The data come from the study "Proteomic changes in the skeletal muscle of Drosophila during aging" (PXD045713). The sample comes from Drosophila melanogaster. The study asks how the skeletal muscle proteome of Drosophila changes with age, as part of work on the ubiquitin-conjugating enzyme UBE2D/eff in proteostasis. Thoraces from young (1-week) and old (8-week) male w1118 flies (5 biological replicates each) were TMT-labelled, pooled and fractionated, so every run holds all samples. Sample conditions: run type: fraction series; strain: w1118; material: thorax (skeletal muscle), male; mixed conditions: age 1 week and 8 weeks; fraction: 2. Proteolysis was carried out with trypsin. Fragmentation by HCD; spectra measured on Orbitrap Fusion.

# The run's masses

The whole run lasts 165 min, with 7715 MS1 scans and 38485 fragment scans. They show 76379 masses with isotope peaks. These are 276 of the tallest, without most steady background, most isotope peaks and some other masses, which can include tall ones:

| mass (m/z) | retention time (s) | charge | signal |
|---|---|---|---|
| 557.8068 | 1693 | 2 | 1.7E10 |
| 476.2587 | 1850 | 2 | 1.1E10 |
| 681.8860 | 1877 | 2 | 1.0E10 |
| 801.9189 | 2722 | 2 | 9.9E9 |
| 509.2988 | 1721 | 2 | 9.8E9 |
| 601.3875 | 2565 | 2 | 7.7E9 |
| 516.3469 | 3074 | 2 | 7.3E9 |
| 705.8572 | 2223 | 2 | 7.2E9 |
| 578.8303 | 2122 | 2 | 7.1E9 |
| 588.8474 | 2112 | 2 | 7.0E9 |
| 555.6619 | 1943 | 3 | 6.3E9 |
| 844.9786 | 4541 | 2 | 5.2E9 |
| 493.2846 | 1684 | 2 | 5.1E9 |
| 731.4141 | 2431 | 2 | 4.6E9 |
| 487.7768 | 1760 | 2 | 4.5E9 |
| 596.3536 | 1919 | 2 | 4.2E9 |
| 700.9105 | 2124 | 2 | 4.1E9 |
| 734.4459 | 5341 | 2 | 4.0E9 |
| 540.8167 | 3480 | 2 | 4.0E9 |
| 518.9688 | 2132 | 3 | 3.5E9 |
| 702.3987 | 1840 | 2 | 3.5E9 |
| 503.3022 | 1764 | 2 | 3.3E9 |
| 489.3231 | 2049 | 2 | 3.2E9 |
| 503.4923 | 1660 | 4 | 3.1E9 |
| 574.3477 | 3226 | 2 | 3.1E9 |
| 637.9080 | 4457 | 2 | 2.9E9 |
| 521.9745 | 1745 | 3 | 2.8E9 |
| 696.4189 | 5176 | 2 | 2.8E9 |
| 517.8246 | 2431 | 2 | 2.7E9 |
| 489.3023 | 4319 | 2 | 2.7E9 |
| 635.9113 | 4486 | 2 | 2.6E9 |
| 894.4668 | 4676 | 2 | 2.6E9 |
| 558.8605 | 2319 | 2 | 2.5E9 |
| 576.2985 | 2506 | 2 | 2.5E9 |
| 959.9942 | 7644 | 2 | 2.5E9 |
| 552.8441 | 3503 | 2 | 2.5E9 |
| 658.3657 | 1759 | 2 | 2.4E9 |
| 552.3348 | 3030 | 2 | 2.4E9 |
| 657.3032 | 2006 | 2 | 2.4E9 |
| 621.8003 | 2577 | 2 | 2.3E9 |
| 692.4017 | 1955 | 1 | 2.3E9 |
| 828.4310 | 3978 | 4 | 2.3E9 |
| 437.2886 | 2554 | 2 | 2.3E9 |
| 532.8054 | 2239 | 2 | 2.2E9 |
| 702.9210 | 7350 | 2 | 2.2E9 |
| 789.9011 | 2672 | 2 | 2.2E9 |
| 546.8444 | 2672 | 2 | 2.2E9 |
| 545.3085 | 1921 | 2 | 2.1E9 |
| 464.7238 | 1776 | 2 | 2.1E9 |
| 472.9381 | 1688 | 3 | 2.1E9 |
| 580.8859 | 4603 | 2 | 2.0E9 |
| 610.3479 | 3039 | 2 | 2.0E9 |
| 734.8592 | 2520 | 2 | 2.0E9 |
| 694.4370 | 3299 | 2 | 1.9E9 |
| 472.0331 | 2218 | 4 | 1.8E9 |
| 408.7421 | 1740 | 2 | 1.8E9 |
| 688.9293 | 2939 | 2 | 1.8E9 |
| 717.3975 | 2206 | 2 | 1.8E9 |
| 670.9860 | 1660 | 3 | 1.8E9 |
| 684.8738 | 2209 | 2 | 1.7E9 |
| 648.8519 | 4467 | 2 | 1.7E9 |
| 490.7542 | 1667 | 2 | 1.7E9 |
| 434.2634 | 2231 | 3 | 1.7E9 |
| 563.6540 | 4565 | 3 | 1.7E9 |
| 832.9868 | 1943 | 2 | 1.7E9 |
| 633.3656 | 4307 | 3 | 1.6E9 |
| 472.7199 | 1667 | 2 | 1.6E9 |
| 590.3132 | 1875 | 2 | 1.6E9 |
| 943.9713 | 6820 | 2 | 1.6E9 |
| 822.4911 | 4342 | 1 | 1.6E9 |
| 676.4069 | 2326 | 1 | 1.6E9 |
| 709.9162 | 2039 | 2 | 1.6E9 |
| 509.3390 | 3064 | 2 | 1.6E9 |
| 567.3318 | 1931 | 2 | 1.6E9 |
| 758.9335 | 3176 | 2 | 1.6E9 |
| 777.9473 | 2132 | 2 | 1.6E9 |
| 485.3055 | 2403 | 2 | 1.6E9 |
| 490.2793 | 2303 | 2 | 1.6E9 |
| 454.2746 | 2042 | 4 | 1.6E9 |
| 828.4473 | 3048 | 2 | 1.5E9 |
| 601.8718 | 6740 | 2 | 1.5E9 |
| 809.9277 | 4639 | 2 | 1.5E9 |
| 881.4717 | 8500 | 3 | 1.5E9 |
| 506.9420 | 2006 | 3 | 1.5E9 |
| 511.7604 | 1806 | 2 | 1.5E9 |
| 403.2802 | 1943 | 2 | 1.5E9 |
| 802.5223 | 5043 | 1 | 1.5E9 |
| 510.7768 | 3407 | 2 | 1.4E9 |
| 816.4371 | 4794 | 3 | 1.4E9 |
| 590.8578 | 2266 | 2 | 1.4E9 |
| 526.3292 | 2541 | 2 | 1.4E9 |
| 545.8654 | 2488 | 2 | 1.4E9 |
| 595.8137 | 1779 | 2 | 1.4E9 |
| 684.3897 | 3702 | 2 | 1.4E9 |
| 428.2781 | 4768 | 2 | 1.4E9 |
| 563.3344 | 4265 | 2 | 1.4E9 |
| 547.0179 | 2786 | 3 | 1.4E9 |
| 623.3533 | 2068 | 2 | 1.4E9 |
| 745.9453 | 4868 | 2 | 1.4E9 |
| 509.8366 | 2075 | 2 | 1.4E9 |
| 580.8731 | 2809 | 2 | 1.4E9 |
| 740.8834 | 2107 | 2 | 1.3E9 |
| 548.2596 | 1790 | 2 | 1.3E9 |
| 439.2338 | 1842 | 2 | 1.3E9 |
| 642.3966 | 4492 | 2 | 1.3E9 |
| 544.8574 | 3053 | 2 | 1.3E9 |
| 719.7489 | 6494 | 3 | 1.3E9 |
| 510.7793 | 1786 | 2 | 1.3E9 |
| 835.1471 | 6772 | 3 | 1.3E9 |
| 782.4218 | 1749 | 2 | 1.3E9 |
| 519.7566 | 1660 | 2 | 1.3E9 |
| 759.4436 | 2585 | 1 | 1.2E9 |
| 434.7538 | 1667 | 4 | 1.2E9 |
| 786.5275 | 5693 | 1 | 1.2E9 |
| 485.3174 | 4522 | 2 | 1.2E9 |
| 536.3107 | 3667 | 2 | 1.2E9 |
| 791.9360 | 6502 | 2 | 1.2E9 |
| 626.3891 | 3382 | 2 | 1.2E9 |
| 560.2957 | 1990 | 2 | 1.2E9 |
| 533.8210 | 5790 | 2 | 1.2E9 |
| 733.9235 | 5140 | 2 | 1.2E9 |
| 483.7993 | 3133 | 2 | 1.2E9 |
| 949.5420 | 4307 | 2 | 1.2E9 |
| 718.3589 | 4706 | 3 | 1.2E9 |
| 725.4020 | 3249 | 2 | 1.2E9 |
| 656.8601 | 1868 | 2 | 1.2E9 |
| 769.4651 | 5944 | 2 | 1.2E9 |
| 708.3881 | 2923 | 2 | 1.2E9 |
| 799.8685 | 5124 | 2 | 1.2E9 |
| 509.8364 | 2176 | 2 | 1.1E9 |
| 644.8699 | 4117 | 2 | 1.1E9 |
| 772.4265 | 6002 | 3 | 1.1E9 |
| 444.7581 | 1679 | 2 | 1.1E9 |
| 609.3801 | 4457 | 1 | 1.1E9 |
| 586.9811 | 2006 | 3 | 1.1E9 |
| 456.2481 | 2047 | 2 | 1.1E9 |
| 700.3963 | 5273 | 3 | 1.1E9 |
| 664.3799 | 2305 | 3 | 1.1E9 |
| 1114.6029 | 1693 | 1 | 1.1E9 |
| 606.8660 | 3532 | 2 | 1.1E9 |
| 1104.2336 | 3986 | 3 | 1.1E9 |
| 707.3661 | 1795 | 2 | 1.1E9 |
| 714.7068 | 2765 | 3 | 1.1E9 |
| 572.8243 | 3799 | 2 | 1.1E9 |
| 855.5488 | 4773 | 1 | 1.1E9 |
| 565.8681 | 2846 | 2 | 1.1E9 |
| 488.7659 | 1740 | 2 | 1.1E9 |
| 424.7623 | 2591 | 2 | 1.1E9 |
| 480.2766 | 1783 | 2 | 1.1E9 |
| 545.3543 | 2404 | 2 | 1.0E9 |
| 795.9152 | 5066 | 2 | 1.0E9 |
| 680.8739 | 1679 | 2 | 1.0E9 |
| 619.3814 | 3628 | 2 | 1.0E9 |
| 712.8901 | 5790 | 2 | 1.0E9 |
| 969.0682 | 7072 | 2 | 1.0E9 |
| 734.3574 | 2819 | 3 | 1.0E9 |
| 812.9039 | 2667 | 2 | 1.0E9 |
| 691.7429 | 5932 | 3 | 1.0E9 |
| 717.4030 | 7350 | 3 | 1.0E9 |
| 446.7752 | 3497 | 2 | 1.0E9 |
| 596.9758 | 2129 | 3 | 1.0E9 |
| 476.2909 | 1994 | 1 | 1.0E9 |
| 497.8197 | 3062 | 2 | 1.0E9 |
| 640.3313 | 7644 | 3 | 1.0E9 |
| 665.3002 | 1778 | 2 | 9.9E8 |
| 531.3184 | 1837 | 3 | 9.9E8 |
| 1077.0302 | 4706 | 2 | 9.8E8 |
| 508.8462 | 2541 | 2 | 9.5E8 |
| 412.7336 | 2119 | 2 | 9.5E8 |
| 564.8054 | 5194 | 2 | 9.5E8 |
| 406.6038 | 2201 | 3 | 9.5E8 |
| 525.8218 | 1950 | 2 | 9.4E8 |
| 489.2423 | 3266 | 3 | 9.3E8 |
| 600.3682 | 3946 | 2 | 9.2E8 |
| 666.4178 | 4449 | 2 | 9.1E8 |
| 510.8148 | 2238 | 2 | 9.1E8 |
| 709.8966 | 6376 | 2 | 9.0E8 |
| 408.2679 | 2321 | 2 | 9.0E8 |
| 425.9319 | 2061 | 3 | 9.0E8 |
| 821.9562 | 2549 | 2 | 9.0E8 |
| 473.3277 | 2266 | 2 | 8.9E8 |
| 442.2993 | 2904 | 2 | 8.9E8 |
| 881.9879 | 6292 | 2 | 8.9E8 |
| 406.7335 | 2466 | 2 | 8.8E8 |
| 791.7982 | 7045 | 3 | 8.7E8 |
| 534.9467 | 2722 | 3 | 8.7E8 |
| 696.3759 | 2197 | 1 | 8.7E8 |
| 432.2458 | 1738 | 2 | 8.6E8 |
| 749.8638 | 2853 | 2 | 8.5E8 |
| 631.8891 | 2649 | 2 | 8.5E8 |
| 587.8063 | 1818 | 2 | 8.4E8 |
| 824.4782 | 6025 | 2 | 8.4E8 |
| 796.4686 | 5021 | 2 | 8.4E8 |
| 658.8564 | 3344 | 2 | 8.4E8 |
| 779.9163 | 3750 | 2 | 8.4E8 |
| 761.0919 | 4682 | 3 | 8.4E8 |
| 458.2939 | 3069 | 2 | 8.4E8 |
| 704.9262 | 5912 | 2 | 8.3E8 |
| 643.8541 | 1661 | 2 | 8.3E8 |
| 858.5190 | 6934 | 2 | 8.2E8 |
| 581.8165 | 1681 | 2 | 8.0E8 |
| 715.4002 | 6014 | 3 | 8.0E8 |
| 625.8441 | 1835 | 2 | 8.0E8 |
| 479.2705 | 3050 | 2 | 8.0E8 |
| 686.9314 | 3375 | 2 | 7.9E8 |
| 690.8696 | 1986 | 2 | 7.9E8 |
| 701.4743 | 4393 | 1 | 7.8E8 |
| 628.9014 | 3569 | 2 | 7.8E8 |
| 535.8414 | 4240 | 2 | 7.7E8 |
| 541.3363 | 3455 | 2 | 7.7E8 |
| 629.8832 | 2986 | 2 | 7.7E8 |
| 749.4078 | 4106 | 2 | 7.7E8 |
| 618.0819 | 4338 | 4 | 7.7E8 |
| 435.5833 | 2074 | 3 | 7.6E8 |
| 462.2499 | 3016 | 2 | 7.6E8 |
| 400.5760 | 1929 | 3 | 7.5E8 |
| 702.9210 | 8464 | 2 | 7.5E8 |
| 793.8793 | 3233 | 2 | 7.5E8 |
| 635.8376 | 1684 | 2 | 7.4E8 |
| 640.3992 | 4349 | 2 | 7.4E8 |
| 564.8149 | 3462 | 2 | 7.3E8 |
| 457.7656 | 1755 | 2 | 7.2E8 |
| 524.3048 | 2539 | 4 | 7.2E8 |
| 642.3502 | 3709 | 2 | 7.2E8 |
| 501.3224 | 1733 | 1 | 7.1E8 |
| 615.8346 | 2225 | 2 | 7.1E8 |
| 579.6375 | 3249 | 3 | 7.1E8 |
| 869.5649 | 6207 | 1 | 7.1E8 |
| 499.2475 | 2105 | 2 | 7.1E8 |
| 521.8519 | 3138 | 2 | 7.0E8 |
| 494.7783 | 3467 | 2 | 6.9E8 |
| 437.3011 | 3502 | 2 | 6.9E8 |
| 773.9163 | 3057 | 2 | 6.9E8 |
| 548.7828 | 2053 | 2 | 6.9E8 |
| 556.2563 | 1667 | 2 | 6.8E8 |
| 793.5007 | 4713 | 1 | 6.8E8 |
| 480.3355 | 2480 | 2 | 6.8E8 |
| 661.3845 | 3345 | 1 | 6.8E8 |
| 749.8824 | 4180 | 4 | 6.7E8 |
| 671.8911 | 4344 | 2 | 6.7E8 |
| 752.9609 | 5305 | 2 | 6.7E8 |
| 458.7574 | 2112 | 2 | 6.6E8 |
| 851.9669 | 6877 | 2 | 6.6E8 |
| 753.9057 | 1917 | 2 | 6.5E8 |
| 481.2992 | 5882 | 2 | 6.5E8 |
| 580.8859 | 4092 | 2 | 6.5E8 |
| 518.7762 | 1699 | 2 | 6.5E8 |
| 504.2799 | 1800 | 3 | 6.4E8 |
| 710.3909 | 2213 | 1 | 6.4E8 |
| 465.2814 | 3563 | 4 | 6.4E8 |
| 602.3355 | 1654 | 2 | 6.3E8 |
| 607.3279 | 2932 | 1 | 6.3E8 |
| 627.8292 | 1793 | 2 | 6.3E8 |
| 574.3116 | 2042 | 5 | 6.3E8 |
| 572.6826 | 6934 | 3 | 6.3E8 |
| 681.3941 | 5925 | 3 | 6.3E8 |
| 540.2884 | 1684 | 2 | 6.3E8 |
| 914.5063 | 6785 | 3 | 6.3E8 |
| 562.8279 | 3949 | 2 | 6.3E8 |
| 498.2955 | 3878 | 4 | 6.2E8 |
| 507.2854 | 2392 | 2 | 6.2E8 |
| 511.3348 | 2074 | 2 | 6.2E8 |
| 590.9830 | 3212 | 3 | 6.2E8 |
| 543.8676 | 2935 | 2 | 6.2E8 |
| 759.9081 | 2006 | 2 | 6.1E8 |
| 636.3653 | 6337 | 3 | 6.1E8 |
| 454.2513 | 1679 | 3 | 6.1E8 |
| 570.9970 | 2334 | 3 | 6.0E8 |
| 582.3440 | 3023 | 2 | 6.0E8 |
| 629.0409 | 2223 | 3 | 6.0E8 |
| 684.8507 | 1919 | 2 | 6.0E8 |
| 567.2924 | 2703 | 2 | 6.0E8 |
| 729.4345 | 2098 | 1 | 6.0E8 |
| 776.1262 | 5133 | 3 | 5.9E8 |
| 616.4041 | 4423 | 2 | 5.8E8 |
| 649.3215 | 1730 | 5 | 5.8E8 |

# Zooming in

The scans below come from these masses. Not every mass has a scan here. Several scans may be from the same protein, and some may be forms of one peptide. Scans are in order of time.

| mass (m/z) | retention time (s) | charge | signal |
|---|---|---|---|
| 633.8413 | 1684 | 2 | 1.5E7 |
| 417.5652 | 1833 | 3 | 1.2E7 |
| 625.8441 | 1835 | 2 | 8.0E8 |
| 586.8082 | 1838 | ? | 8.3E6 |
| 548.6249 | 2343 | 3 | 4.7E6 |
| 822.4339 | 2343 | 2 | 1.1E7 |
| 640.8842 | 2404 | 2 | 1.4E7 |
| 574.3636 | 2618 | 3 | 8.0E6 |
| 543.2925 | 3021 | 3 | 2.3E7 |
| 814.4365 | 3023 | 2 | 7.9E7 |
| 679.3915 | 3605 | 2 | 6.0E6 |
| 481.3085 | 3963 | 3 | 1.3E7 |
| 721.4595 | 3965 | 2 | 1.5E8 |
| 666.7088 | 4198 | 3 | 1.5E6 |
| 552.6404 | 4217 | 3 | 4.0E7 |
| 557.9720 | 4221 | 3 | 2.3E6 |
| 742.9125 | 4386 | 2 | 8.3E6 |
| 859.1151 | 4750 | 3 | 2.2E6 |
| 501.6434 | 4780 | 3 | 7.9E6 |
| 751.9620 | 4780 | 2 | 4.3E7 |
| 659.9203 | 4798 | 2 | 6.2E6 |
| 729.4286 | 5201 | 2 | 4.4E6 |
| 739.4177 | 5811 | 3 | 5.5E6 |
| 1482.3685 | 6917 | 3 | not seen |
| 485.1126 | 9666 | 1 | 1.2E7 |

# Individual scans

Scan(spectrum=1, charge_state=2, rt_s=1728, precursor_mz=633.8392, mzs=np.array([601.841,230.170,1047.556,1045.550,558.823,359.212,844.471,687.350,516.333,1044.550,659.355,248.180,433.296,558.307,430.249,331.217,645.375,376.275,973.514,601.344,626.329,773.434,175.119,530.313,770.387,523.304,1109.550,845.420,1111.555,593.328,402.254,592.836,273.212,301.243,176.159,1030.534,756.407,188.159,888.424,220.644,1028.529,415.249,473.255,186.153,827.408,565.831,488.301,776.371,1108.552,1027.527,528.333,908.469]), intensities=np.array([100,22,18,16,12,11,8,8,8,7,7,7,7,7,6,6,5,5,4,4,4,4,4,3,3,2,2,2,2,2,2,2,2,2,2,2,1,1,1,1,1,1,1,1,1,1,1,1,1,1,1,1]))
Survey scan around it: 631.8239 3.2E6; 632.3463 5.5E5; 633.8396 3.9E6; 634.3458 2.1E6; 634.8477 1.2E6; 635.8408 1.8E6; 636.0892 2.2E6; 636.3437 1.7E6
Best candidate: (+229.16)-EAQEM(+15.99)GK(+229.16) (0.99)
Protein: Elongation factor 1-alpha 1 (eEF1alpha1, P08736) (or a close relative)
Ions assigned:
cleaved tag	230.170
a1	331.217
b1	359.212
y1	376.275
a2	402.254
b2	430.249
y2	433.296
y3-CH4SO	516.333
a3	530.313
b3	558.307
parent-CH4SO^2	601.841
y4-CH4SO	645.375
a4	659.355
b4	687.350
b5-CH4SO	770.387
y5-CH4SO	773.434
b6-CH4SO	827.408
y6-CH4SO	844.471
y6	908.469

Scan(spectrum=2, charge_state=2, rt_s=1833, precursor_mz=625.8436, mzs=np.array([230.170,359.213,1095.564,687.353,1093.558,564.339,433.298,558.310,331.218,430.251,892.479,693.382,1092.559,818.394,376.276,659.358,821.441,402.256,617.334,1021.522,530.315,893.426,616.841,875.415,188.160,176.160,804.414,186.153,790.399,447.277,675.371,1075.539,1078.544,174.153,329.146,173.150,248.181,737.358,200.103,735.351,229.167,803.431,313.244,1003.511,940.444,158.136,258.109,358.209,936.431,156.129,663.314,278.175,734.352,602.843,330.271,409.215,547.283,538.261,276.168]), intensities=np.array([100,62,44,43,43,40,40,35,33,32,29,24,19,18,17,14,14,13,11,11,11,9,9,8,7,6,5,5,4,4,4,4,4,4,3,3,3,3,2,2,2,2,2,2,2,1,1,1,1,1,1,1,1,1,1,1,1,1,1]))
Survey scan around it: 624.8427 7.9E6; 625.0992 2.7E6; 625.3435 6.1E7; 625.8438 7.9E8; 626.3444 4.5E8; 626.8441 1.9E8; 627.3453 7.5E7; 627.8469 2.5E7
Against scan 1, the neutral mass is about 15.99 Da lighter. The peaks in common include scan 1's b1, b2, b3, b4, y1 and y2. Shifted by that mass: that scan's y6 to 892.479.
Best candidate: (+229.16)-EAQEMGK(+229.16) (0.99)
Protein: Elongation factor 1-alpha 1 (eEF1alpha1, P08736) (or a close relative)
Ions assigned:
internal AQ	200.103
cleaved tag	230.170
internal QE	258.109
internal AQE	329.146
a1	331.218
b1	359.213
y1	376.276
a2	402.256
b2	430.251
y2	433.298
a3	530.315
b3	558.310
y3	564.339
parent-H2O^2	616.841
parent-NH3^2	617.334
a4	659.358
y4-H2O	675.371
b4	687.353
y4	693.382
a5	790.399
y5-H2O	803.431
y5-NH3	804.414
b5	818.394
y5	821.441
b6	875.415
y6	892.479

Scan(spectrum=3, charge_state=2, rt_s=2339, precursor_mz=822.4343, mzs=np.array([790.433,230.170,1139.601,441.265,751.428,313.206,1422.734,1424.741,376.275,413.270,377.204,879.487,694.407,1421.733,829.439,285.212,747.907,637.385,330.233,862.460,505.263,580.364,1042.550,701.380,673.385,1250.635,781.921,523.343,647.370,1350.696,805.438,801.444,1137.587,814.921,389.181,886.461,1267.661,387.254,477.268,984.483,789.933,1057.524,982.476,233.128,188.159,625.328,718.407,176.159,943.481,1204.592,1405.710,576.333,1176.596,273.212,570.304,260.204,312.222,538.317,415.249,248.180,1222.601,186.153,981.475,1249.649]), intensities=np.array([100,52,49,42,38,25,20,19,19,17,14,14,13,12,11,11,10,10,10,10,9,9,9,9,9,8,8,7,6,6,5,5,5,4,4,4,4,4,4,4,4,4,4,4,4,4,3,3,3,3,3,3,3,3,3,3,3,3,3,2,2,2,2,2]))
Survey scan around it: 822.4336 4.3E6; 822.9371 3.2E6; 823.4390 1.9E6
Best candidate: (+229.16)-M(+15.99)QPYQGGGGFK(+229.16) (0.99)
Protein: Heterogeneous nuclear ribonucleoprotein A1 (Hrb98DE, P07909)
Ions assigned:
cleaved tag	230.170
y1	376.275
b1	377.204
internal QPY	389.181
b2-CH4SO	441.265
a2	477.268
b2	505.263
y2	523.343
b3-CH4SO	538.317
y9^2	570.304
y3	580.364
y4	637.385
y5	694.407
b4-CH4SO	701.380
y6	751.428
parent-CH4SO^2	790.433
b5-CH4SO	829.439
y7-NH3	862.460
y7	879.487
b6-CH4SO	886.461
b7-CH4SO	943.481
y8	1042.550
b9-CH4SO	1057.524
y9	1139.601
b10-CH4SO	1204.592
y10-NH3	1250.635
y10	1267.661

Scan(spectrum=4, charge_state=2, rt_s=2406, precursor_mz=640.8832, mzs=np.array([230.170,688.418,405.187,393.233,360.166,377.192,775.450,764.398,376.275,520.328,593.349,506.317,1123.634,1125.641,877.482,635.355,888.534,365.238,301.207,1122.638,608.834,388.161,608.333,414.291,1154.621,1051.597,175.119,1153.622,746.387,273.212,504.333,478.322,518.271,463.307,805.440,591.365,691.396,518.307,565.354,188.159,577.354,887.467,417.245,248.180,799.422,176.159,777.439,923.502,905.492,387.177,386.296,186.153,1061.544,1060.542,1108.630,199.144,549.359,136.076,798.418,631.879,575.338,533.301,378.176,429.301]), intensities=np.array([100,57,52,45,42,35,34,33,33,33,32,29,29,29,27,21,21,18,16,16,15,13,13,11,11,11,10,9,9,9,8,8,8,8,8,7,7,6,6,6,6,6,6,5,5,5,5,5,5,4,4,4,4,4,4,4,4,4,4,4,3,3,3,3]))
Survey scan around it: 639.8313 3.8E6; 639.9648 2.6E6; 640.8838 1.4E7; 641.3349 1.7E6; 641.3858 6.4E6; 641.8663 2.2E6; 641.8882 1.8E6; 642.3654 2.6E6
Best candidate: (+229.16)-YLSPSQK(+229.16) (0.95)
Protein: Uncharacterized protein, isoform C (CG34275, Q9VF13)
Ions assigned:
imm Y	136.076
cleaved tag	230.170
a1	365.238
y1	376.275
b1	393.233
a2	478.322
y2	504.333
b2	506.317
a3	565.354
b3-H2O	575.338
y3	591.365
b3	593.349
parent-H2O^2	631.879
y4	688.418
y5	775.450
b5	777.439
y6	888.534
b6	905.492

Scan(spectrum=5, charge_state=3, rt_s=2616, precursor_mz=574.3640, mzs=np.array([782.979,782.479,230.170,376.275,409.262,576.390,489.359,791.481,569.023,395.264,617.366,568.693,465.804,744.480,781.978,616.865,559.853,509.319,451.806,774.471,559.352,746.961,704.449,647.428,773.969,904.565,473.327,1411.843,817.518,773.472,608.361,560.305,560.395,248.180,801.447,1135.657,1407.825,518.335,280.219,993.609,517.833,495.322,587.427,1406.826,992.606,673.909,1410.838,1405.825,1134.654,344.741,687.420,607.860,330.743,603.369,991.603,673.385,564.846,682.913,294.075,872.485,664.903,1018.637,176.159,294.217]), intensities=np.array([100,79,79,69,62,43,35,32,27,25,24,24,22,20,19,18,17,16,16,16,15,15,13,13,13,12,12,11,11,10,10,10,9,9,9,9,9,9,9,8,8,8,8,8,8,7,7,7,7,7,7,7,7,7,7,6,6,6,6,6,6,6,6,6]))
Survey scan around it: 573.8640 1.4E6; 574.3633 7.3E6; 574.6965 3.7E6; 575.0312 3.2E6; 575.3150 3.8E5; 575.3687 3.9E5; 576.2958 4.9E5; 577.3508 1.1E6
Best candidate: (+229.16)-K(+229.16)TELSQSLK(+229.16) (0.99)
Protein: Kank, isoform D (Kank, A8DYE0)
Ions assigned:
cleaved tag	230.170
b1^2	294.217
b2^2	344.741
y1	376.275
b3^2	409.262
b4^2	465.804
y2	489.359
b5^2	509.319
parent-NH3^3	568.693
parent-NH3^3 M+1	569.023
y3	576.390
b1	587.427
b7-H2O^2	607.860
b7^2	616.865
b7^2 M+1	617.366
y4-NH3	687.420
y4	704.449
y5-H2O	773.472
y5	791.481
b3	817.518
y6	904.565
y8	1134.654
y8 M+1	1135.657

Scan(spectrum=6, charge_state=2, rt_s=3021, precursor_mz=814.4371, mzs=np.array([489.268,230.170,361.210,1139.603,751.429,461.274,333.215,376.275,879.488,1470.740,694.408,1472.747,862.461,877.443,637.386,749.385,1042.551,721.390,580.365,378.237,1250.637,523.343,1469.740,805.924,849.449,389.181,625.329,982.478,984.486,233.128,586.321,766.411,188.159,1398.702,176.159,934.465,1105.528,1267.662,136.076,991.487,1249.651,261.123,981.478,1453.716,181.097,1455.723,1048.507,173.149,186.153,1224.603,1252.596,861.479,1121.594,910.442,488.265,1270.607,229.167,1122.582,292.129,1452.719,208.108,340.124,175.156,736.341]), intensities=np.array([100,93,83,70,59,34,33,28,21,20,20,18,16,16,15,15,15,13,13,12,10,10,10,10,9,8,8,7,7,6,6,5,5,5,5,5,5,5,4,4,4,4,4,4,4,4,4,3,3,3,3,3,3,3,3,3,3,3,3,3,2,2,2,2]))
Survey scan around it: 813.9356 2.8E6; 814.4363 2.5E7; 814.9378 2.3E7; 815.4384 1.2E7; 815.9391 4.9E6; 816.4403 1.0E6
Relative to scan 3, this peptide measures about 15.99 Da lighter. Shared peaks include that scan's y3, y4, y5, y6, y7, y8, y9 and y10. Shifted by that mass: that scan's b1 to 361.210, b2 to 489.268.
Best candidate: (+229.16)-MQPYQGGGGFK(+229.16) (0.99)
Protein: Heterogeneous nuclear ribonucleoprotein A1 (Hrb98DE, P07909)
Ions assigned:
imm Y	136.076
cleaved tag	230.170
internal PY-CO	233.128
internal PY	261.123
internal YQ	292.129
a1	333.215
b1	361.210
y1	376.275
internal QPY	389.181
a2	461.274
b2	489.268
y2	523.343
y3	580.365
b3	586.321
y4	637.386
y5	694.408
a4	721.390
b4	749.385
y6	751.429
parent-NH3^2	805.924
a5	849.449
y7-NH3	862.461
b5	877.443
y7	879.488
b6	934.465
b7	991.487
y8	1042.551
b8	1048.507
b9	1105.528
y9-NH3	1122.582
y9	1139.603
a10	1224.603
y10-NH3	1250.637
b10	1252.596
y10	1267.662

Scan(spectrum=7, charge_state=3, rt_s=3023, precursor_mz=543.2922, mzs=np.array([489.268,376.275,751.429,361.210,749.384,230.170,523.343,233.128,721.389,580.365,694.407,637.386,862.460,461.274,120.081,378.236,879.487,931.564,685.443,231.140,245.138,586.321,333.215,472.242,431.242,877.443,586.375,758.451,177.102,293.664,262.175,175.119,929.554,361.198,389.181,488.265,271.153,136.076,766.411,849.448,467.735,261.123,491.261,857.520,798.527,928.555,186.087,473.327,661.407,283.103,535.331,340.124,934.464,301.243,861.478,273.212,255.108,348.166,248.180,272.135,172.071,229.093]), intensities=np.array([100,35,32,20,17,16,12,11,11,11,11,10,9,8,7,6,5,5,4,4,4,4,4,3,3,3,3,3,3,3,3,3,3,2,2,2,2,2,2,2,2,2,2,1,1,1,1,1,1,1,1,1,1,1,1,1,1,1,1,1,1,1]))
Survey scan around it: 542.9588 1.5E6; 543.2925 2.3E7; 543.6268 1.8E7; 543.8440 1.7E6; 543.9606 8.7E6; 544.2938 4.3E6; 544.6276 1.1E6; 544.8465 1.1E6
The same neutral mass as scan 6, at another charge and at about the same time. Shared peaks include scan 6's b6, y1, y2, y3, y4, y5, y6 and y7.
Best candidate: (+229.16)-MQPYQGGGGFK(+229.16) (0.99)
Protein: Heterogeneous nuclear ribonucleoprotein A1 (Hrb98DE, P07909)
Ions assigned:
imm F	120.081
imm Y	136.076
internal GGG	172.071
internal QG	186.087
internal GGGG	229.093
cleaved tag	230.170
internal PY-CO	233.128
internal PY	261.123
y2^2	262.175
a1	333.215
b1	361.210
y1	376.275
internal QPY	389.181
a2	461.274
b2-NH3	472.242
b2	489.268
y2	523.343
y3	580.365
b3	586.321
y4	637.386
y5	694.407
a4	721.389
b4	749.384
y6	751.429
a5	849.448
y7-NH3	862.460
b5	877.443
y7	879.487
b6	934.464

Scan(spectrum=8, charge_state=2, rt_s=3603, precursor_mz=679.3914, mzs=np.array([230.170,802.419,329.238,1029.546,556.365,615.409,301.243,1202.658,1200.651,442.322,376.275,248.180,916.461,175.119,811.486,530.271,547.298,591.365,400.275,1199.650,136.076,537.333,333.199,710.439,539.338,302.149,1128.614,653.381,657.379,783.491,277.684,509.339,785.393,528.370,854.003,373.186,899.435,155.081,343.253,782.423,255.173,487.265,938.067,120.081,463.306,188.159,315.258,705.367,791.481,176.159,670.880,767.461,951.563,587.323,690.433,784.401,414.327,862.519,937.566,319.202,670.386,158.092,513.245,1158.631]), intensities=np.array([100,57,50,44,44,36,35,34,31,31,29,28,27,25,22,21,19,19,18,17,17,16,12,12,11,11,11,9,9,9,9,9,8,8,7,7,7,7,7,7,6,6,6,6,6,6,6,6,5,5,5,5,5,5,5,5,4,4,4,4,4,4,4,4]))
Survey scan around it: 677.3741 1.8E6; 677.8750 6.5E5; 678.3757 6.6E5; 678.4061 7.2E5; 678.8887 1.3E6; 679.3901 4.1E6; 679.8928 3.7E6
Best candidate: (+229.16)-VLNPGTPGFAR (0.99)
Protein: Phosphopantothenoylcysteine synthetase, isoform C (Ppcs, E2QD26)
Ions assigned:
imm F	120.081
internal PG	155.081
y1-NH3	158.092
y1	175.119
cleaved tag	230.170
a1	301.243
internal PGF	302.149
b1	329.238
internal PGFA	373.186
a2	414.327
b2	442.322
a3	528.370
y5-NH3	530.271
b3-NH3	539.338
y5	547.298
b3	556.365
parent-H2O^2	670.386
parent-NH3^2	670.880
y7	705.367
b5	710.439
a6	783.491
y8-H2O	784.401
y8-NH3	785.393
y8	802.419
b6	811.486
y9-NH3	899.435
y9	916.461
y10	1029.546

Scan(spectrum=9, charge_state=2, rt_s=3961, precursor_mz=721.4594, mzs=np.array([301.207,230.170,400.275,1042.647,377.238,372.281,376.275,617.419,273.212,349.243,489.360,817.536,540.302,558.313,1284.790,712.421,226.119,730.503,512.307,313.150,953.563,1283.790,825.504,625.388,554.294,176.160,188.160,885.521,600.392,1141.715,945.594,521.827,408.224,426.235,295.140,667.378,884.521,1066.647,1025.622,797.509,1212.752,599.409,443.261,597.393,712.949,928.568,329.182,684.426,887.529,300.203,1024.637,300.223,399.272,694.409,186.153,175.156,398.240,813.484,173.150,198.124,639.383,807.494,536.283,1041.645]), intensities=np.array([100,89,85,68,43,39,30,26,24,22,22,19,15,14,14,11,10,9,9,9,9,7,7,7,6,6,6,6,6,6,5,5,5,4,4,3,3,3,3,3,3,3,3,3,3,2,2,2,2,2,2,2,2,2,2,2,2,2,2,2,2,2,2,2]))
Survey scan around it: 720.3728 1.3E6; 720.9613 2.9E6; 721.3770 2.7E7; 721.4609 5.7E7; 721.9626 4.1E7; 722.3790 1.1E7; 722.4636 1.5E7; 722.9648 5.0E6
Best candidate: (+229.16)-AVPQSIQLK(+229.16) (0.99)
Protein: Glycine cleavage system P protein (Gldc, Q9VH09)
Ions assigned:
internal PQ-CO	198.124
internal PQ	226.119
cleaved tag	230.170
a1	273.212
internal PQS-H2O	295.140
b1	301.207
internal PQS	313.150
internal QSI	329.182
a2	372.281
y1	376.275
b2	400.275
internal PQSI	426.235
y2	489.360
y7^2	521.827
internal PQSIQ	554.294
a4	597.393
y3-H2O	599.409
y3-NH3	600.392
y3	617.419
b4	625.388
internal PQSIQL	667.378
a5	684.426
b5-H2O	694.409
b5	712.421
parent-NH3^2	712.949
y4	730.503
a6	797.509
b6-H2O	807.494
y5	817.536
b6	825.504
y6-NH3	928.568
y6	945.594
b7	953.563
y7-H2O	1024.637
y7-NH3	1025.622
y7	1042.647
b8	1066.647
y8	1141.715

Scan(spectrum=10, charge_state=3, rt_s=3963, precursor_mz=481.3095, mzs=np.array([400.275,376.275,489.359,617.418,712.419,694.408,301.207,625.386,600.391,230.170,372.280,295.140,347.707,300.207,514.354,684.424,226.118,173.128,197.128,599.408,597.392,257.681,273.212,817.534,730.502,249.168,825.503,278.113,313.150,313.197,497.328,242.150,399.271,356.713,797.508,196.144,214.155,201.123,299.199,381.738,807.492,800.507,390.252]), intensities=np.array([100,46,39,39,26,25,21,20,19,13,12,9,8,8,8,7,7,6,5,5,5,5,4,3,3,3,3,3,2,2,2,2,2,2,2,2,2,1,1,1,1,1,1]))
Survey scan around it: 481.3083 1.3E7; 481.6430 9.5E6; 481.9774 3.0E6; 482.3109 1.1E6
The same neutral mass as scan 9, in a different charge state and at about the same time. Shared peaks include scan 9's b4, b5, b6, y1, y2, y3, y4 and y5.
Best candidate: (+229.16)-AVPQSIQLK(+229.16) (0.99)
Protein: Glycine cleavage system P protein (Gldc, Q9VH09)
Ions assigned:
internal SI-CO	173.128
internal VP	197.128
internal SI	201.123
internal IQ-CO	214.155
internal PQ	226.118
cleaved tag	230.170
internal IQ	242.150
a1	273.212
internal PQS-H2O	295.140
b1	301.207
internal PQS	313.150
a2	372.280
y1	376.275
b2	400.275
y2	489.359
b3	497.328
a4	597.392
y3-H2O	599.408
y3-NH3	600.391
y3	617.418
b4	625.386
a5	684.424
b5-H2O	694.408
b5	712.419
y4	730.502
a6	797.508
y5-NH3	800.507
b6-H2O	807.492
y5	817.534
b6	825.503

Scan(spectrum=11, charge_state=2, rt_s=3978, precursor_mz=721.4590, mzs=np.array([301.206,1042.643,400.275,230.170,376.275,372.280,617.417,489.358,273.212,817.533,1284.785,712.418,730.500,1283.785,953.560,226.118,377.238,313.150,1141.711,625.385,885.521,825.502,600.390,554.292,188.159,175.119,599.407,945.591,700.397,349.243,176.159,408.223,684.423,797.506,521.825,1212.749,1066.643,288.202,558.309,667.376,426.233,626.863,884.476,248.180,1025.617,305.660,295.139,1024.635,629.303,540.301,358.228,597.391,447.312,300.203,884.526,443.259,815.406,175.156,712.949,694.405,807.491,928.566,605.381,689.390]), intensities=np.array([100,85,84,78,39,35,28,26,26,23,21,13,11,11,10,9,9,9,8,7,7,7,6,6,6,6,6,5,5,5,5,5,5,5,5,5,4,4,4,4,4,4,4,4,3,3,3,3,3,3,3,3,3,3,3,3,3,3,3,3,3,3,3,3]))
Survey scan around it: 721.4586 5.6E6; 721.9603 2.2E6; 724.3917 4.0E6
Same precursor as scan 9 and at about the same time. Shared peaks include that scan's y2, y3, y4, y5, y6, y7, y7^2 and y8.
Best candidate: (+229.16)-AVPQSIQLK(+229.16) (0.99)
Protein: Glycine cleavage system P protein (Gldc, Q9VH09)
Ions assigned:
internal PQ	226.118
cleaved tag	230.170
a1	273.212
internal PQS-H2O	295.139
b1	301.206
internal PQS	313.150
a2	372.280
y1	376.275
b2	400.275
internal PQSI	426.233
y2	489.358
y7^2	521.825
internal PQSIQ	554.292
a4	597.391
y3-H2O	599.407
y3-NH3	600.390
y3	617.417
b4	625.385
internal PQSIQL	667.376
a5	684.423
b5-H2O	694.405
b5	712.418
parent-NH3^2	712.949
y4	730.500
a6	797.506
b6-H2O	807.491
y5	817.533
b6	825.502
y6-NH3	928.566
y6	945.591
b7	953.560
y7-H2O	1024.635
y7-NH3	1025.617
y7	1042.643
b8	1066.643
y8	1141.711

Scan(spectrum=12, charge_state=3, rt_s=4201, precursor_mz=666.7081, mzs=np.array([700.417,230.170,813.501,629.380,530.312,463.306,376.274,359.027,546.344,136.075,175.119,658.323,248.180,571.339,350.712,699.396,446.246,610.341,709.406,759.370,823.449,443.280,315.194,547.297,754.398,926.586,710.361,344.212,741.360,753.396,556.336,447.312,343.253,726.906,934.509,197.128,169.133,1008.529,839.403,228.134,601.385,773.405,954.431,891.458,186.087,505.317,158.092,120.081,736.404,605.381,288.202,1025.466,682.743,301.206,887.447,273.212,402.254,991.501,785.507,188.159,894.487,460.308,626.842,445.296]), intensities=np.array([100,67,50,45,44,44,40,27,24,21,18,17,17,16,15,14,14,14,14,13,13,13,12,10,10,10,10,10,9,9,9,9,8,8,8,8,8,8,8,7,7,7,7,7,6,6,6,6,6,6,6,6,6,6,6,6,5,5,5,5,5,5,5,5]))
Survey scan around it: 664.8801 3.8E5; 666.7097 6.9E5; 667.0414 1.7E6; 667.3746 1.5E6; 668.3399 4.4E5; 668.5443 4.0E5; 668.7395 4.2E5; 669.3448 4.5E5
Best candidate: (+229.16)-ATQVAILNANYM(+15.99)SK(+229.16) (0.99)
Protein: Glycine cleavage system P protein (Gldc, Q9VH09)
Ions assigned:
imm Y	136.075
internal NA-CO	158.092
internal NA	186.087
internal QV	228.134
cleaved tag	230.170
a1	273.212
b1	301.206
y1	376.274
b2	402.254
y2-H2O	445.296
y2	463.306
b3	530.312
y3-CH4SO	546.344
a4	601.385
y3	610.341
b4	629.380
b5	700.417
y4-CH4SO	709.406
y4	773.405
a6	785.507
b6	813.501
y5-CH4SO	823.449
y5	887.447
y6-CH4SO	894.487
b7	926.586
y7-CH4SO	1008.529
Probable co-eluting peptide: (+229.16)-TDPDTLTADEYGPFAR, 3+, precursor 666.66. Ions: y1 175.119, b2 446.246, y5 547.297, b4 658.323, y6 710.361, b5 759.370, y7 839.403, y8 954.431, y9 1025.466

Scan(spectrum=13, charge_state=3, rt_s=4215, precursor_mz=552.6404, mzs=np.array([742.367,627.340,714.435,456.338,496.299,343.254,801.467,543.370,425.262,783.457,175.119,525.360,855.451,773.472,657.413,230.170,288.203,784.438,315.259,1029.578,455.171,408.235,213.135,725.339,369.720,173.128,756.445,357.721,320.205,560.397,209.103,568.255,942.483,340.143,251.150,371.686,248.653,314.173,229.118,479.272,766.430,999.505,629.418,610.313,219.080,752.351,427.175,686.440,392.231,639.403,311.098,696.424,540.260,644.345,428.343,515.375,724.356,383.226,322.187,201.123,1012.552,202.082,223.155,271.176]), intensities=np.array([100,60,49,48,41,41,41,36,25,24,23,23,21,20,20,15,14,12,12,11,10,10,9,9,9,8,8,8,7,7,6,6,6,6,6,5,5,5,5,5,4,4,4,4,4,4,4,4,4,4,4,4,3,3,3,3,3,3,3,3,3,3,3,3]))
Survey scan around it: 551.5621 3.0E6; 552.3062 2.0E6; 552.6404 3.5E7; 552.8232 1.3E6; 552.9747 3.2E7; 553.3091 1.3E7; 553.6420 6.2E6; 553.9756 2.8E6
Best candidate: (+229.16)-ILSNGSIDMAHLR (0.99)
Protein: Glycine cleavage system P protein (Gldc, Q9VH09)
Ions assigned:
internal LS-CO	173.128
y1	175.119
internal LS	201.123
internal SN	202.082
internal AH	209.103
y3^2	213.135
internal HL-CO	223.155
internal ID	229.118
cleaved tag	230.170
y4^2	248.653
internal HL	251.150
y2-NH3	271.176
y2	288.203
y5^2	314.173
a1	315.259
internal AHL	322.187
internal MAH	340.143
b1	343.254
y6^2	371.686
y3-NH3	408.235
y3	425.262
a2	428.343
internal DMAH	455.171
b2	456.338
y4-NH3	479.272
y4	496.299
a3	515.375
b3-H2O	525.360
b3	543.370
y5-NH3	610.313
y5	627.340
a4	629.418
b4-H2O	639.403
b4	657.413
a5	686.440
b5-H2O	696.424
b5	714.435
y6-H2O	724.356
y6-NH3	725.339
y6	742.367
a6	773.472
b6-H2O	783.457
b6-NH3	784.438
b6	801.467
y7	855.451
y8	942.483
y9	999.505
b8-NH3	1012.552
b8	1029.578

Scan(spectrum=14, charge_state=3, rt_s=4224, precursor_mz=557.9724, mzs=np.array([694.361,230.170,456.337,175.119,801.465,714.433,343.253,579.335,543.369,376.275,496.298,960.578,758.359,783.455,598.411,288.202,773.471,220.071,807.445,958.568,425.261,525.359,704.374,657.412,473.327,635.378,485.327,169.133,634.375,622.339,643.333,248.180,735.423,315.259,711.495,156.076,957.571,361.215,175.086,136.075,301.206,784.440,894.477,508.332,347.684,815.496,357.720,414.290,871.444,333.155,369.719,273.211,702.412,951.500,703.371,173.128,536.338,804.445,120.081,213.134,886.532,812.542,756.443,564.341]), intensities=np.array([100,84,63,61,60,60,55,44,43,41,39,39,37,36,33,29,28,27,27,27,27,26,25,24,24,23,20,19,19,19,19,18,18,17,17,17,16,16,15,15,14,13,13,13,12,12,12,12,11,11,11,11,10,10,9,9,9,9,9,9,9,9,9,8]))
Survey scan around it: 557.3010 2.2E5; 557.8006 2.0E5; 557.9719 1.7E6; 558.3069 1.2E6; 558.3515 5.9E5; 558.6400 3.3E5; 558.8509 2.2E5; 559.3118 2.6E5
Relative to scan 13, the neutral mass is about 16.00 Da heavier. Shared peaks include scan 13's b4, b5, b6, y1, y2, y3, y3^2 and y4. Moved by the same mass: that scan's y5 to 643.333, y6 to 758.359, y7 to 871.444.
Best candidate: (+229.16)-ILSNGSIDM(+15.99)AHLR (0.99)
Protein: Glycine cleavage system P protein (Gldc, Q9VH09)
Ions assigned:
y1	175.119
y3^2	213.134
cleaved tag	230.170
y2	288.202
a1	315.259
b1	343.253
y3	425.261
b2	456.337
y4	496.298
b3-H2O	525.359
b3	543.369
y5-CH4SO	579.335
y5	643.333
b4	657.412
y6-CH4SO	694.361
b5	714.433
y6	758.359
a6	773.471
b6-H2O	783.455
b6-NH3	784.440
b6	801.465
y7-CH4SO	807.445
y7	871.444
y8-CH4SO	894.477
y9-CH4SO	951.500

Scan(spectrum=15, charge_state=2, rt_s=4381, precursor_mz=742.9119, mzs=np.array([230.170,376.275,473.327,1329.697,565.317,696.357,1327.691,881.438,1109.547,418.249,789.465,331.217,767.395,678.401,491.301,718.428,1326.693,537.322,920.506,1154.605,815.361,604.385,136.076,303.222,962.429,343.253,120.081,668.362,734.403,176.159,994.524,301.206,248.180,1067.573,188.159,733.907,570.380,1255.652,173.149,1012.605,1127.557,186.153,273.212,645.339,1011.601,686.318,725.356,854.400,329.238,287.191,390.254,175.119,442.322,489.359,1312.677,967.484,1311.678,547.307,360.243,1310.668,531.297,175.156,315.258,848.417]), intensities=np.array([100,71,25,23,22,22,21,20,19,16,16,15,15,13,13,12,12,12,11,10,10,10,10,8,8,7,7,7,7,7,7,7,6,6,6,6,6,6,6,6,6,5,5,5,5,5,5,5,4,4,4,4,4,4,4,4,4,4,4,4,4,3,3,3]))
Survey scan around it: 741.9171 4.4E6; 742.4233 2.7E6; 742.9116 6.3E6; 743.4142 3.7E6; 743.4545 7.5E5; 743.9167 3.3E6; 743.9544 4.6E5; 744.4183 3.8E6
Best candidate: (+229.16)-TSFMANLDK(+229.16) (0.99)
Protein: RE03989p (Dmel\CG6830, Q9VGJ8)
Ions assigned:
imm F	120.081
cleaved tag	230.170
a1	303.222
b1	331.217
y1	376.275
a2	390.254
b2	418.249
y2	491.301
a3	537.322
b3-H2O	547.307
b3	565.317
y3	604.385
a4	668.362
b4	696.357
y4	718.428
parent-H2O^2	733.907
parent-NH3^2	734.403
b5	767.395
y5	789.465
b6	881.438
y6	920.506
b7	994.524
y7	1067.573
b8	1109.547
y8	1154.605

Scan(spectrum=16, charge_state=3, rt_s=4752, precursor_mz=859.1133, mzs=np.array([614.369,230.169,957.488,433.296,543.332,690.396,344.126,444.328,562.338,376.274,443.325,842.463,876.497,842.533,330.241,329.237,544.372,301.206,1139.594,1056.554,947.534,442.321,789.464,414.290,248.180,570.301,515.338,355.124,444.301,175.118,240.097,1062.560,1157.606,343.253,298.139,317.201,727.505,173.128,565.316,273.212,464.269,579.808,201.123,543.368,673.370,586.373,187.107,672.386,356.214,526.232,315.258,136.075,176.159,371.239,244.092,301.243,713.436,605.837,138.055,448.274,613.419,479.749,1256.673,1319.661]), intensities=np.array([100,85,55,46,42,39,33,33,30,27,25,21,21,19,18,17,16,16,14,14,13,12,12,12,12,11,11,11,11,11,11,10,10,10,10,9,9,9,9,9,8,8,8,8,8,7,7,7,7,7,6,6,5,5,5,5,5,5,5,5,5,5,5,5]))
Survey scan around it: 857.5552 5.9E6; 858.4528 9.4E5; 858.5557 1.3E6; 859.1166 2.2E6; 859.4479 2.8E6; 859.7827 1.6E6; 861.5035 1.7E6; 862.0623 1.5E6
Best candidate: (+229.16)-AIEAPMDVTVEQDASVQEGK(+229.16) (0.99)
Protein: Probable cleavage and polyadenylation specificity factor subunit 2 (Cpsf100, Q9V3D6)
Ions assigned:
internal VT-CO	173.128
internal SV	187.107
internal VT	201.123
cleaved tag	230.169
internal QD	244.092
a1	273.212
internal EAP	298.139
b1	301.206
internal PMD	344.126
y1	376.274
b2	414.290
y2	433.296
a3	515.338
b3	543.332
y3	562.338
a4	586.373
b4	614.369
y4-H2O	672.386
y4-NH3	673.370
y4	690.396
y5	789.464
b6	842.463
y6	876.497
y7	947.534
b7	957.488
b8	1056.554
y8	1062.560
b9-H2O	1139.594
b9	1157.606
b10	1256.673
y10	1319.661

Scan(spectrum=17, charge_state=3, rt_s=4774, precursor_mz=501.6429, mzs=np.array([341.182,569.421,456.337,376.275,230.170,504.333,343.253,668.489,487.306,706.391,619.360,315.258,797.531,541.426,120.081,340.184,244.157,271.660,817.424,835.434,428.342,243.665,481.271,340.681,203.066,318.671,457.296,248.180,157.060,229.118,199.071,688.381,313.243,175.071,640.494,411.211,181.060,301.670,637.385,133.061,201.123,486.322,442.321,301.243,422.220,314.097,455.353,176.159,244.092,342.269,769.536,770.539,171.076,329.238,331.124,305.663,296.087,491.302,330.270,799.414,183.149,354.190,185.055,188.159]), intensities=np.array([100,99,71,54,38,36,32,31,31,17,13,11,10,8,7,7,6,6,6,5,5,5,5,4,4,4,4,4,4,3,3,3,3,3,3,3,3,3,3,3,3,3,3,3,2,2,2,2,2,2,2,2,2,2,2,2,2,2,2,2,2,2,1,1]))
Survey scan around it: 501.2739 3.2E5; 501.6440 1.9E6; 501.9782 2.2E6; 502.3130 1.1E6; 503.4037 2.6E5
Best candidate: (+229.16)-ILLVESDQK(+229.16) (0.99)
Protein: Angiotensin-converting enzyme (Ance-3, Q8SXX2)
Ions assigned:
internal SD-CO	175.071
internal SD-H2O	185.055
internal VE-CO	201.123
internal SD	203.066
internal VE	229.118
cleaved tag	230.170
internal DQ	244.092
y2-NH3^2	244.157
y3-NH3^2	301.670
a1	315.258
internal SDQ	331.124
b1	343.253
y1	376.275
a2	428.342
b2	456.337
y2-H2O	486.322
y2-NH3	487.306
y2	504.333
a3	541.426
b3	569.421
y3	619.360
a4	640.494
b4	668.489
y4-H2O	688.381
y4	706.391
a5	769.536
a5 M+1	770.539
b5	797.531
y5-H2O	817.424
y5	835.434

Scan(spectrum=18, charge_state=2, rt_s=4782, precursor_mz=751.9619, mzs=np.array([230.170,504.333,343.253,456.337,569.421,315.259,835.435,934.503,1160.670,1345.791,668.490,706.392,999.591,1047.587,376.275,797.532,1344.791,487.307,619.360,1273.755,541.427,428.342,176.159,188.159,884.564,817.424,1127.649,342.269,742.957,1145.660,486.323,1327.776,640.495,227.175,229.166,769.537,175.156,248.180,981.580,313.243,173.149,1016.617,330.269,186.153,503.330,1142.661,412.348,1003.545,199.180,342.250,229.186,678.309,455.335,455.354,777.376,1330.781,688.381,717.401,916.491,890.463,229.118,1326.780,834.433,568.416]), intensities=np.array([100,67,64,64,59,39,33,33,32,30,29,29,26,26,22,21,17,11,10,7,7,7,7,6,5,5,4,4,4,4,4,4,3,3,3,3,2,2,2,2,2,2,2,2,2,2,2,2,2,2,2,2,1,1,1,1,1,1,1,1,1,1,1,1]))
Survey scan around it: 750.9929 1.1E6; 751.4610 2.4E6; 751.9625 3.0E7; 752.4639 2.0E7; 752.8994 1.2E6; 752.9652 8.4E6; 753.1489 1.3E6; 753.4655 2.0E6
The same neutral mass as scan 17, at another charge and at about the same time. The peaks in common include scan 17's b3, b4, b5, y1, y2, y3, y4 and y5.
Best candidate: (+229.16)-ILLVESDQK(+229.16) (0.99)
Protein: Angiotensin-converting enzyme (Ance-3, Q8SXX2)
Ions assigned:
internal LL-CO	199.180
internal LL	227.175
internal VE	229.118
cleaved tag	230.170
a1	315.259
b1	343.253
y1	376.275
a2	428.342
b2	456.337
y2-H2O	486.323
y2-NH3	487.307
y2	504.333
a3	541.427
b3	569.421
y3	619.360
a4	640.495
b4	668.490
y4-H2O	688.381
y4	706.392
parent-H2O^2	742.957
a5	769.537
b5	797.532
y5-H2O	817.424
y5	835.435
b6	884.564
y6-H2O	916.491
y6	934.503
b7-H2O	981.580
b7	999.591
y7	1047.587
b8	1127.649
y8-H2O	1142.661
y8	1160.670

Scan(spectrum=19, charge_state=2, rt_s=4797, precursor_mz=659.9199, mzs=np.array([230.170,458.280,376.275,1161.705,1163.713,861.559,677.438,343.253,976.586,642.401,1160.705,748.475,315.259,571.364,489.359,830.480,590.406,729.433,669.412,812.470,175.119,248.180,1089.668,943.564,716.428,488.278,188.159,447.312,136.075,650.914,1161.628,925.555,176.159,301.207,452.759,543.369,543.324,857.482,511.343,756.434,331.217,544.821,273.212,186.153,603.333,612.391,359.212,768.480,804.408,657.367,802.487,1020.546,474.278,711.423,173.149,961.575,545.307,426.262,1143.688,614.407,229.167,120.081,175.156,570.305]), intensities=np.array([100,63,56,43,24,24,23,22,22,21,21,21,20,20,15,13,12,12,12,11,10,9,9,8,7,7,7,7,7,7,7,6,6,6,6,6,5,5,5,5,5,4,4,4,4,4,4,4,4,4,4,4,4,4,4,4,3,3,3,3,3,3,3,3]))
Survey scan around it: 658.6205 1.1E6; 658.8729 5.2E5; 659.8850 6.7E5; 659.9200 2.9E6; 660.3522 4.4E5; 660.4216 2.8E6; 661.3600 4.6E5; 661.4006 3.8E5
Best candidate: (+229.16)-IDLASTIK(+229.16) (0.99)
Protein: Dual specificity protein phosphatase Mpk3 (Mkp3, Q9VVW5)
Ions assigned:
cleaved tag	230.170
a1	315.259
b1	343.253
y1	376.275
b2	458.280
y2	489.359
a3	543.369
b3	571.364
y3	590.406
a4	614.407
b4	642.401
parent-H2O^2	650.914
y4	677.438
b5-H2O	711.423
b5	729.433
y5	748.475
a6	802.487
b6-H2O	812.470
b6	830.480
y6	861.559
b7-H2O	925.555
b7	943.564
y7	976.586

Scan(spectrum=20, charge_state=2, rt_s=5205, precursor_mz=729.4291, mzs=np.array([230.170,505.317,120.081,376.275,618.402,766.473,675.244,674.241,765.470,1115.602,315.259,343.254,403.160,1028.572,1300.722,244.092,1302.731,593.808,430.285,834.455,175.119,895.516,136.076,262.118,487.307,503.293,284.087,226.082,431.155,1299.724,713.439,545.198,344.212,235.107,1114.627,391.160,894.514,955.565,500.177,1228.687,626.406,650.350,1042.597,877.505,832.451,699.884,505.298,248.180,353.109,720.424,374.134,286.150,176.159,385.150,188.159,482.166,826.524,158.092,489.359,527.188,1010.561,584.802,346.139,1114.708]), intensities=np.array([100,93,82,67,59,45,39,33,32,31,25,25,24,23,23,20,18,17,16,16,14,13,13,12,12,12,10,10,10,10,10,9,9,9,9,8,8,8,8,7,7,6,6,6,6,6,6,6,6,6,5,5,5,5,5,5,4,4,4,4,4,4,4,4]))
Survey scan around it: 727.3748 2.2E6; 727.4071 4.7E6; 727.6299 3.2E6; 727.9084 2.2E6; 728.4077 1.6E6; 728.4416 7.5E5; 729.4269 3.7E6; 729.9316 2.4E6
Best candidate: (+229.16)-ISPVSLESLGAR (0.99)
Protein: Kank, isoform D (Kank, A8DYE0)
Ions assigned:
y1-NH3	158.092
y1	175.119
cleaved tag	230.170
y3-NH3	286.150
a1	315.259
b1	343.254
b2	430.285
y5	503.293
b4	626.406
b5	713.439
parent-H2O^2	720.424
b6	826.524
y8	832.451
b7	955.565
y10-H2O	1010.561
y10	1028.572
b8	1042.597
y11	1115.602

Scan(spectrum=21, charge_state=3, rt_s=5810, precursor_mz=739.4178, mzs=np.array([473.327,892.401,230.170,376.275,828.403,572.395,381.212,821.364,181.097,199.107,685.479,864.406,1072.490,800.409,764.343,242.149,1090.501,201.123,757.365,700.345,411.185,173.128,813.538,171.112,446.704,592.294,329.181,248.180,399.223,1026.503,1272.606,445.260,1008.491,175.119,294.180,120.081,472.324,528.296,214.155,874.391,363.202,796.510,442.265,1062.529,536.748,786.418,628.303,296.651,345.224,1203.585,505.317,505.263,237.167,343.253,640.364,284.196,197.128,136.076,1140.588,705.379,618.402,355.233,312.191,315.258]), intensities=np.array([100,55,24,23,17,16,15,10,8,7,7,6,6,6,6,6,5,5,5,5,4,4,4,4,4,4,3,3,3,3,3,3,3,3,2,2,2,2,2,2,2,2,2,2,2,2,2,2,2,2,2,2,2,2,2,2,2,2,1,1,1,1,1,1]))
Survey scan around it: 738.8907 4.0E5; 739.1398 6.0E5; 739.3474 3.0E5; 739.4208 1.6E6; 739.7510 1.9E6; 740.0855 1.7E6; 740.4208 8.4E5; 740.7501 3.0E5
Best candidate: (+229.16)-M(+15.99)QSGDGAPTISLQLVPK(+229.16) (0.99)
Protein: Phosphopantothenoylcysteine synthetase, isoform C (Ppcs, E2QD26)
Ions assigned:
internal PT-CO	171.112
internal IS-CO	173.128
internal PT-H2O	181.097
internal VP	197.128
internal PT	199.107
internal IS	201.123
internal LQ-CO	214.155
cleaved tag	230.170
y2^2	237.167
internal LQ	242.149
internal PTI-H2O	294.180
internal PTI	312.191
internal SLQ	329.181
internal LQL	355.233
y1	376.275
internal PTIS	399.223
internal ISLQ	442.265
y2	473.327
b2	505.263
b3-CH4SO	528.296
y3	572.395
b3	592.294
internal PTISLQ	640.364
y4	685.479
b5-CH4SO	700.345
b6-CH4SO	757.365
b5	764.343
y5-NH3	796.510
y5	813.538
b6	821.364
b7-CH4SO	828.403
a7	864.406
b7-H2O	874.391
b7	892.401
b9-CH4SO	1026.503
b9-H2O	1072.490
b9	1090.501
b10	1203.585
b11-H2O	1272.606

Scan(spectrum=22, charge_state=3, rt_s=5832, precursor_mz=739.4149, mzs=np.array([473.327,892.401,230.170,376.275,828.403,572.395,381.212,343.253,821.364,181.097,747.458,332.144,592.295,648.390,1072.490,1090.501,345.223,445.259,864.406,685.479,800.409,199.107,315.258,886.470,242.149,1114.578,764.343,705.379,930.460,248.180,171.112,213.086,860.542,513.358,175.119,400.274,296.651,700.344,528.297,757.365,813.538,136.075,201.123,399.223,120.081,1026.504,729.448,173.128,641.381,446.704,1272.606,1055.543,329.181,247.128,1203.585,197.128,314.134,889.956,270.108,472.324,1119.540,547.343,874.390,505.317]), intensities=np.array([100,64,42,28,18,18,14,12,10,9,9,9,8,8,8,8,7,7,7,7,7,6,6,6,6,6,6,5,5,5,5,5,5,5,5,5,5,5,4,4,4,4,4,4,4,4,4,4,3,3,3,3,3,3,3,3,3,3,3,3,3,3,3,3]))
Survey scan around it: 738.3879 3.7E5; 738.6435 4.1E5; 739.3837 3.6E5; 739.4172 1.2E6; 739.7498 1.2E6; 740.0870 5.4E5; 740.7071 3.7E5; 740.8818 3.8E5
The same precursor as scan 21 and at about the same time. Shared peaks include scan 21's b7, b9, b10, y1, y2, y3, y4 and y5.
Best candidate: (+229.16)-M(+15.99)QSGDGAPTISLQLVPK(+229.16) (0.99)
Protein: Phosphopantothenoylcysteine synthetase, isoform C (Ppcs, E2QD26)
Ions assigned:
internal PT-CO	171.112
internal IS-CO	173.128
internal PT-H2O	181.097
internal VP	197.128
internal PT	199.107
internal IS	201.123
cleaved tag	230.170
internal LQ	242.149
internal SLQ	329.181
y1	376.275
internal PTIS	399.223
y2	473.327
b3-CH4SO	528.297
y3	572.395
b3	592.295
y4	685.479
b5-CH4SO	700.344
b6-CH4SO	757.365
b5	764.343
y5	813.538
b6	821.364
b7-CH4SO	828.403
a7	864.406
b7-H2O	874.390
b7	892.401
b9-CH4SO	1026.504
b9-H2O	1072.490
b9	1090.501
b10	1203.585
b11-H2O	1272.606

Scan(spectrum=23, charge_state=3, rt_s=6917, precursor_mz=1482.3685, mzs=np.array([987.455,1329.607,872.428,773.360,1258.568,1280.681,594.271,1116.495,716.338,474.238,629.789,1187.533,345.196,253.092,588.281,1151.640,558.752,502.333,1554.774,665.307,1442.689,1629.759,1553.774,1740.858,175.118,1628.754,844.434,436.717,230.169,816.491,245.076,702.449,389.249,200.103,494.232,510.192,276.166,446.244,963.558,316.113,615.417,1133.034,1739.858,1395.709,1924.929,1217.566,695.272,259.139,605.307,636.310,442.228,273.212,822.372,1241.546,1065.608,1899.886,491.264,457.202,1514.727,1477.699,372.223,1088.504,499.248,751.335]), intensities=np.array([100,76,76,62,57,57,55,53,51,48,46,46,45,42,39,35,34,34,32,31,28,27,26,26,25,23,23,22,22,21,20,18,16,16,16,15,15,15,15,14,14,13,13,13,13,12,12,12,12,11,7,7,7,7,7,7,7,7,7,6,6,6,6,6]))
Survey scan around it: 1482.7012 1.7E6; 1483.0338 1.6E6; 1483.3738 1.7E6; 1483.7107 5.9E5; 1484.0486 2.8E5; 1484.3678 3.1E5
Best candidate: (+229.16)-DENQGVDEAAAIADAQALHDAGEGQWGTDESTFNSILITR (0.99)
Protein: Annexin B9 (AnxB9, P22464)
Ions assigned:
y1	175.118
internal AQ	200.103
cleaved tag	230.169
internal DE	245.076
internal HD	253.092
y2-NH3	259.139
y2	276.166
internal DEA	316.113
b1	345.196
y3-NH3	372.223
y3	389.249
a2	446.244
b2	474.238
y4	502.333
b3	588.281
y5	615.417
y6	702.449
b4	716.338
b5	773.360
y7	816.491
a6	844.434
b6	872.428
y8	963.558
b7	987.455
a8	1088.504
b8	1116.495
y10	1151.640
b9	1187.533
y22^2	1217.566
b10-NH3	1241.546
b10	1258.568
y11	1280.681
b11	1329.607
y12	1395.709
b12	1442.689
y14	1553.774
y14 M+1	1554.774
b14	1628.754
b14 M+1	1629.759
y15	1739.858
y15 M+1	1740.858
y17	1924.929

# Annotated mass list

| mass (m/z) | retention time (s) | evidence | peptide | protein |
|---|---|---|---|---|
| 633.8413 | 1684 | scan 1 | (+229.16)-EAQEM(+15.99)GK(+229.16) | eEF1alpha1 (or a close relative) |
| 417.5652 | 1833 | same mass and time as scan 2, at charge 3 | (+229.16)-EAQEMGK(+229.16) | eEF1alpha1 (or a close relative) |
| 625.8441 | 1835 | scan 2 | (+229.16)-EAQEMGK(+229.16) | eEF1alpha1 (or a close relative) |
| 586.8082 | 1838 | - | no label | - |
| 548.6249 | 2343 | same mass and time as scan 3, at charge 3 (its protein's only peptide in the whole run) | (+229.16)-M(+15.99)QPYQGGGGFK(+229.16) | Hrb98DE (rests on one peptide) |
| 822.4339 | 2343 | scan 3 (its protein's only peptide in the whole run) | (+229.16)-M(+15.99)QPYQGGGGFK(+229.16) | Hrb98DE (rests on one peptide) |
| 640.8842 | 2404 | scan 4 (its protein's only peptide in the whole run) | (+229.16)-YLSPSQK(+229.16) | Uncharacterized protein, isoform C (Q9VF13) (rests on one peptide) |
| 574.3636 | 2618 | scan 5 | (+229.16)-K(+229.16)TELSQSLK(+229.16) | Kank |
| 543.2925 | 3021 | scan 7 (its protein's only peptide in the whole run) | (+229.16)-MQPYQGGGGFK(+229.16) | Hrb98DE (rests on one peptide) |
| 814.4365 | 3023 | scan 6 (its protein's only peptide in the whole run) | (+229.16)-MQPYQGGGGFK(+229.16) | Hrb98DE (rests on one peptide) |
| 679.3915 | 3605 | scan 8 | (+229.16)-VLNPGTPGFAR | Ppcs |
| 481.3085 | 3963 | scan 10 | (+229.16)-AVPQSIQLK(+229.16) | Gldc |
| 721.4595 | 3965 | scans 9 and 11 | (+229.16)-AVPQSIQLK(+229.16) | Gldc |
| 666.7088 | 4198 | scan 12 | (+229.16)-ATQVAILNANYM(+15.99)SK(+229.16) | Gldc |
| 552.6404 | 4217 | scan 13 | (+229.16)-ILSNGSIDMAHLR | Gldc |
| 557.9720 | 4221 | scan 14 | (+229.16)-ILSNGSIDM(+15.99)AHLR | Gldc |
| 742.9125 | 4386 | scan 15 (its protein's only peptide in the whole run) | (+229.16)-TSFMANLDK(+229.16) | RE03989p (Q9VGJ8) (rests on one peptide) |
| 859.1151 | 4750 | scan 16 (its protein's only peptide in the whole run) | (+229.16)-AIEAPMDVTVEQDASVQEGK(+229.16) | Cpsf100 (rests on one peptide) |
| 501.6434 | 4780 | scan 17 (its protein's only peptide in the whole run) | (+229.16)-ILLVESDQK(+229.16) | Ance-3 (rests on one peptide) |
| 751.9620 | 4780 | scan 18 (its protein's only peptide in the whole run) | (+229.16)-ILLVESDQK(+229.16) | Ance-3 (rests on one peptide) |
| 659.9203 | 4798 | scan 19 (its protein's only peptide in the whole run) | (+229.16)-IDLASTIK(+229.16) | Mkp3 (rests on one peptide) |
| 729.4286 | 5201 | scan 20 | (+229.16)-ISPVSLESLGAR | Kank |
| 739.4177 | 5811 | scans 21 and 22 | (+229.16)-M(+15.99)QSGDGAPTISLQLVPK(+229.16) | Ppcs |
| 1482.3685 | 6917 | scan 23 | (+229.16)-DENQGVDEAAAIADAQALHDAGEGQWGTDESTFNSILITR | AnxB9 |
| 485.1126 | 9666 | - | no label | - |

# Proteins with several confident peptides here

- Scans 5 and 20: 2 peptides of Kank, isoform D (Kank, A8DYE0). These scans cover residues 509-520 and 1064-1072 of its 1339 residues.
- Scans 8, 21 and 22: 2 peptides of Phosphopantothenoylcysteine synthetase, isoform C (Ppcs, E2QD26). These scans cover residues 195-211 and 361-371 of its 373 residues.
- Scans 9, 10, 11, 12, 13 and 14: 3 peptides of Glycine cleavage system P protein (Gldc, Q9VH09). These scans cover residues 68-76, 646-658 and 804-817 of its 985 residues.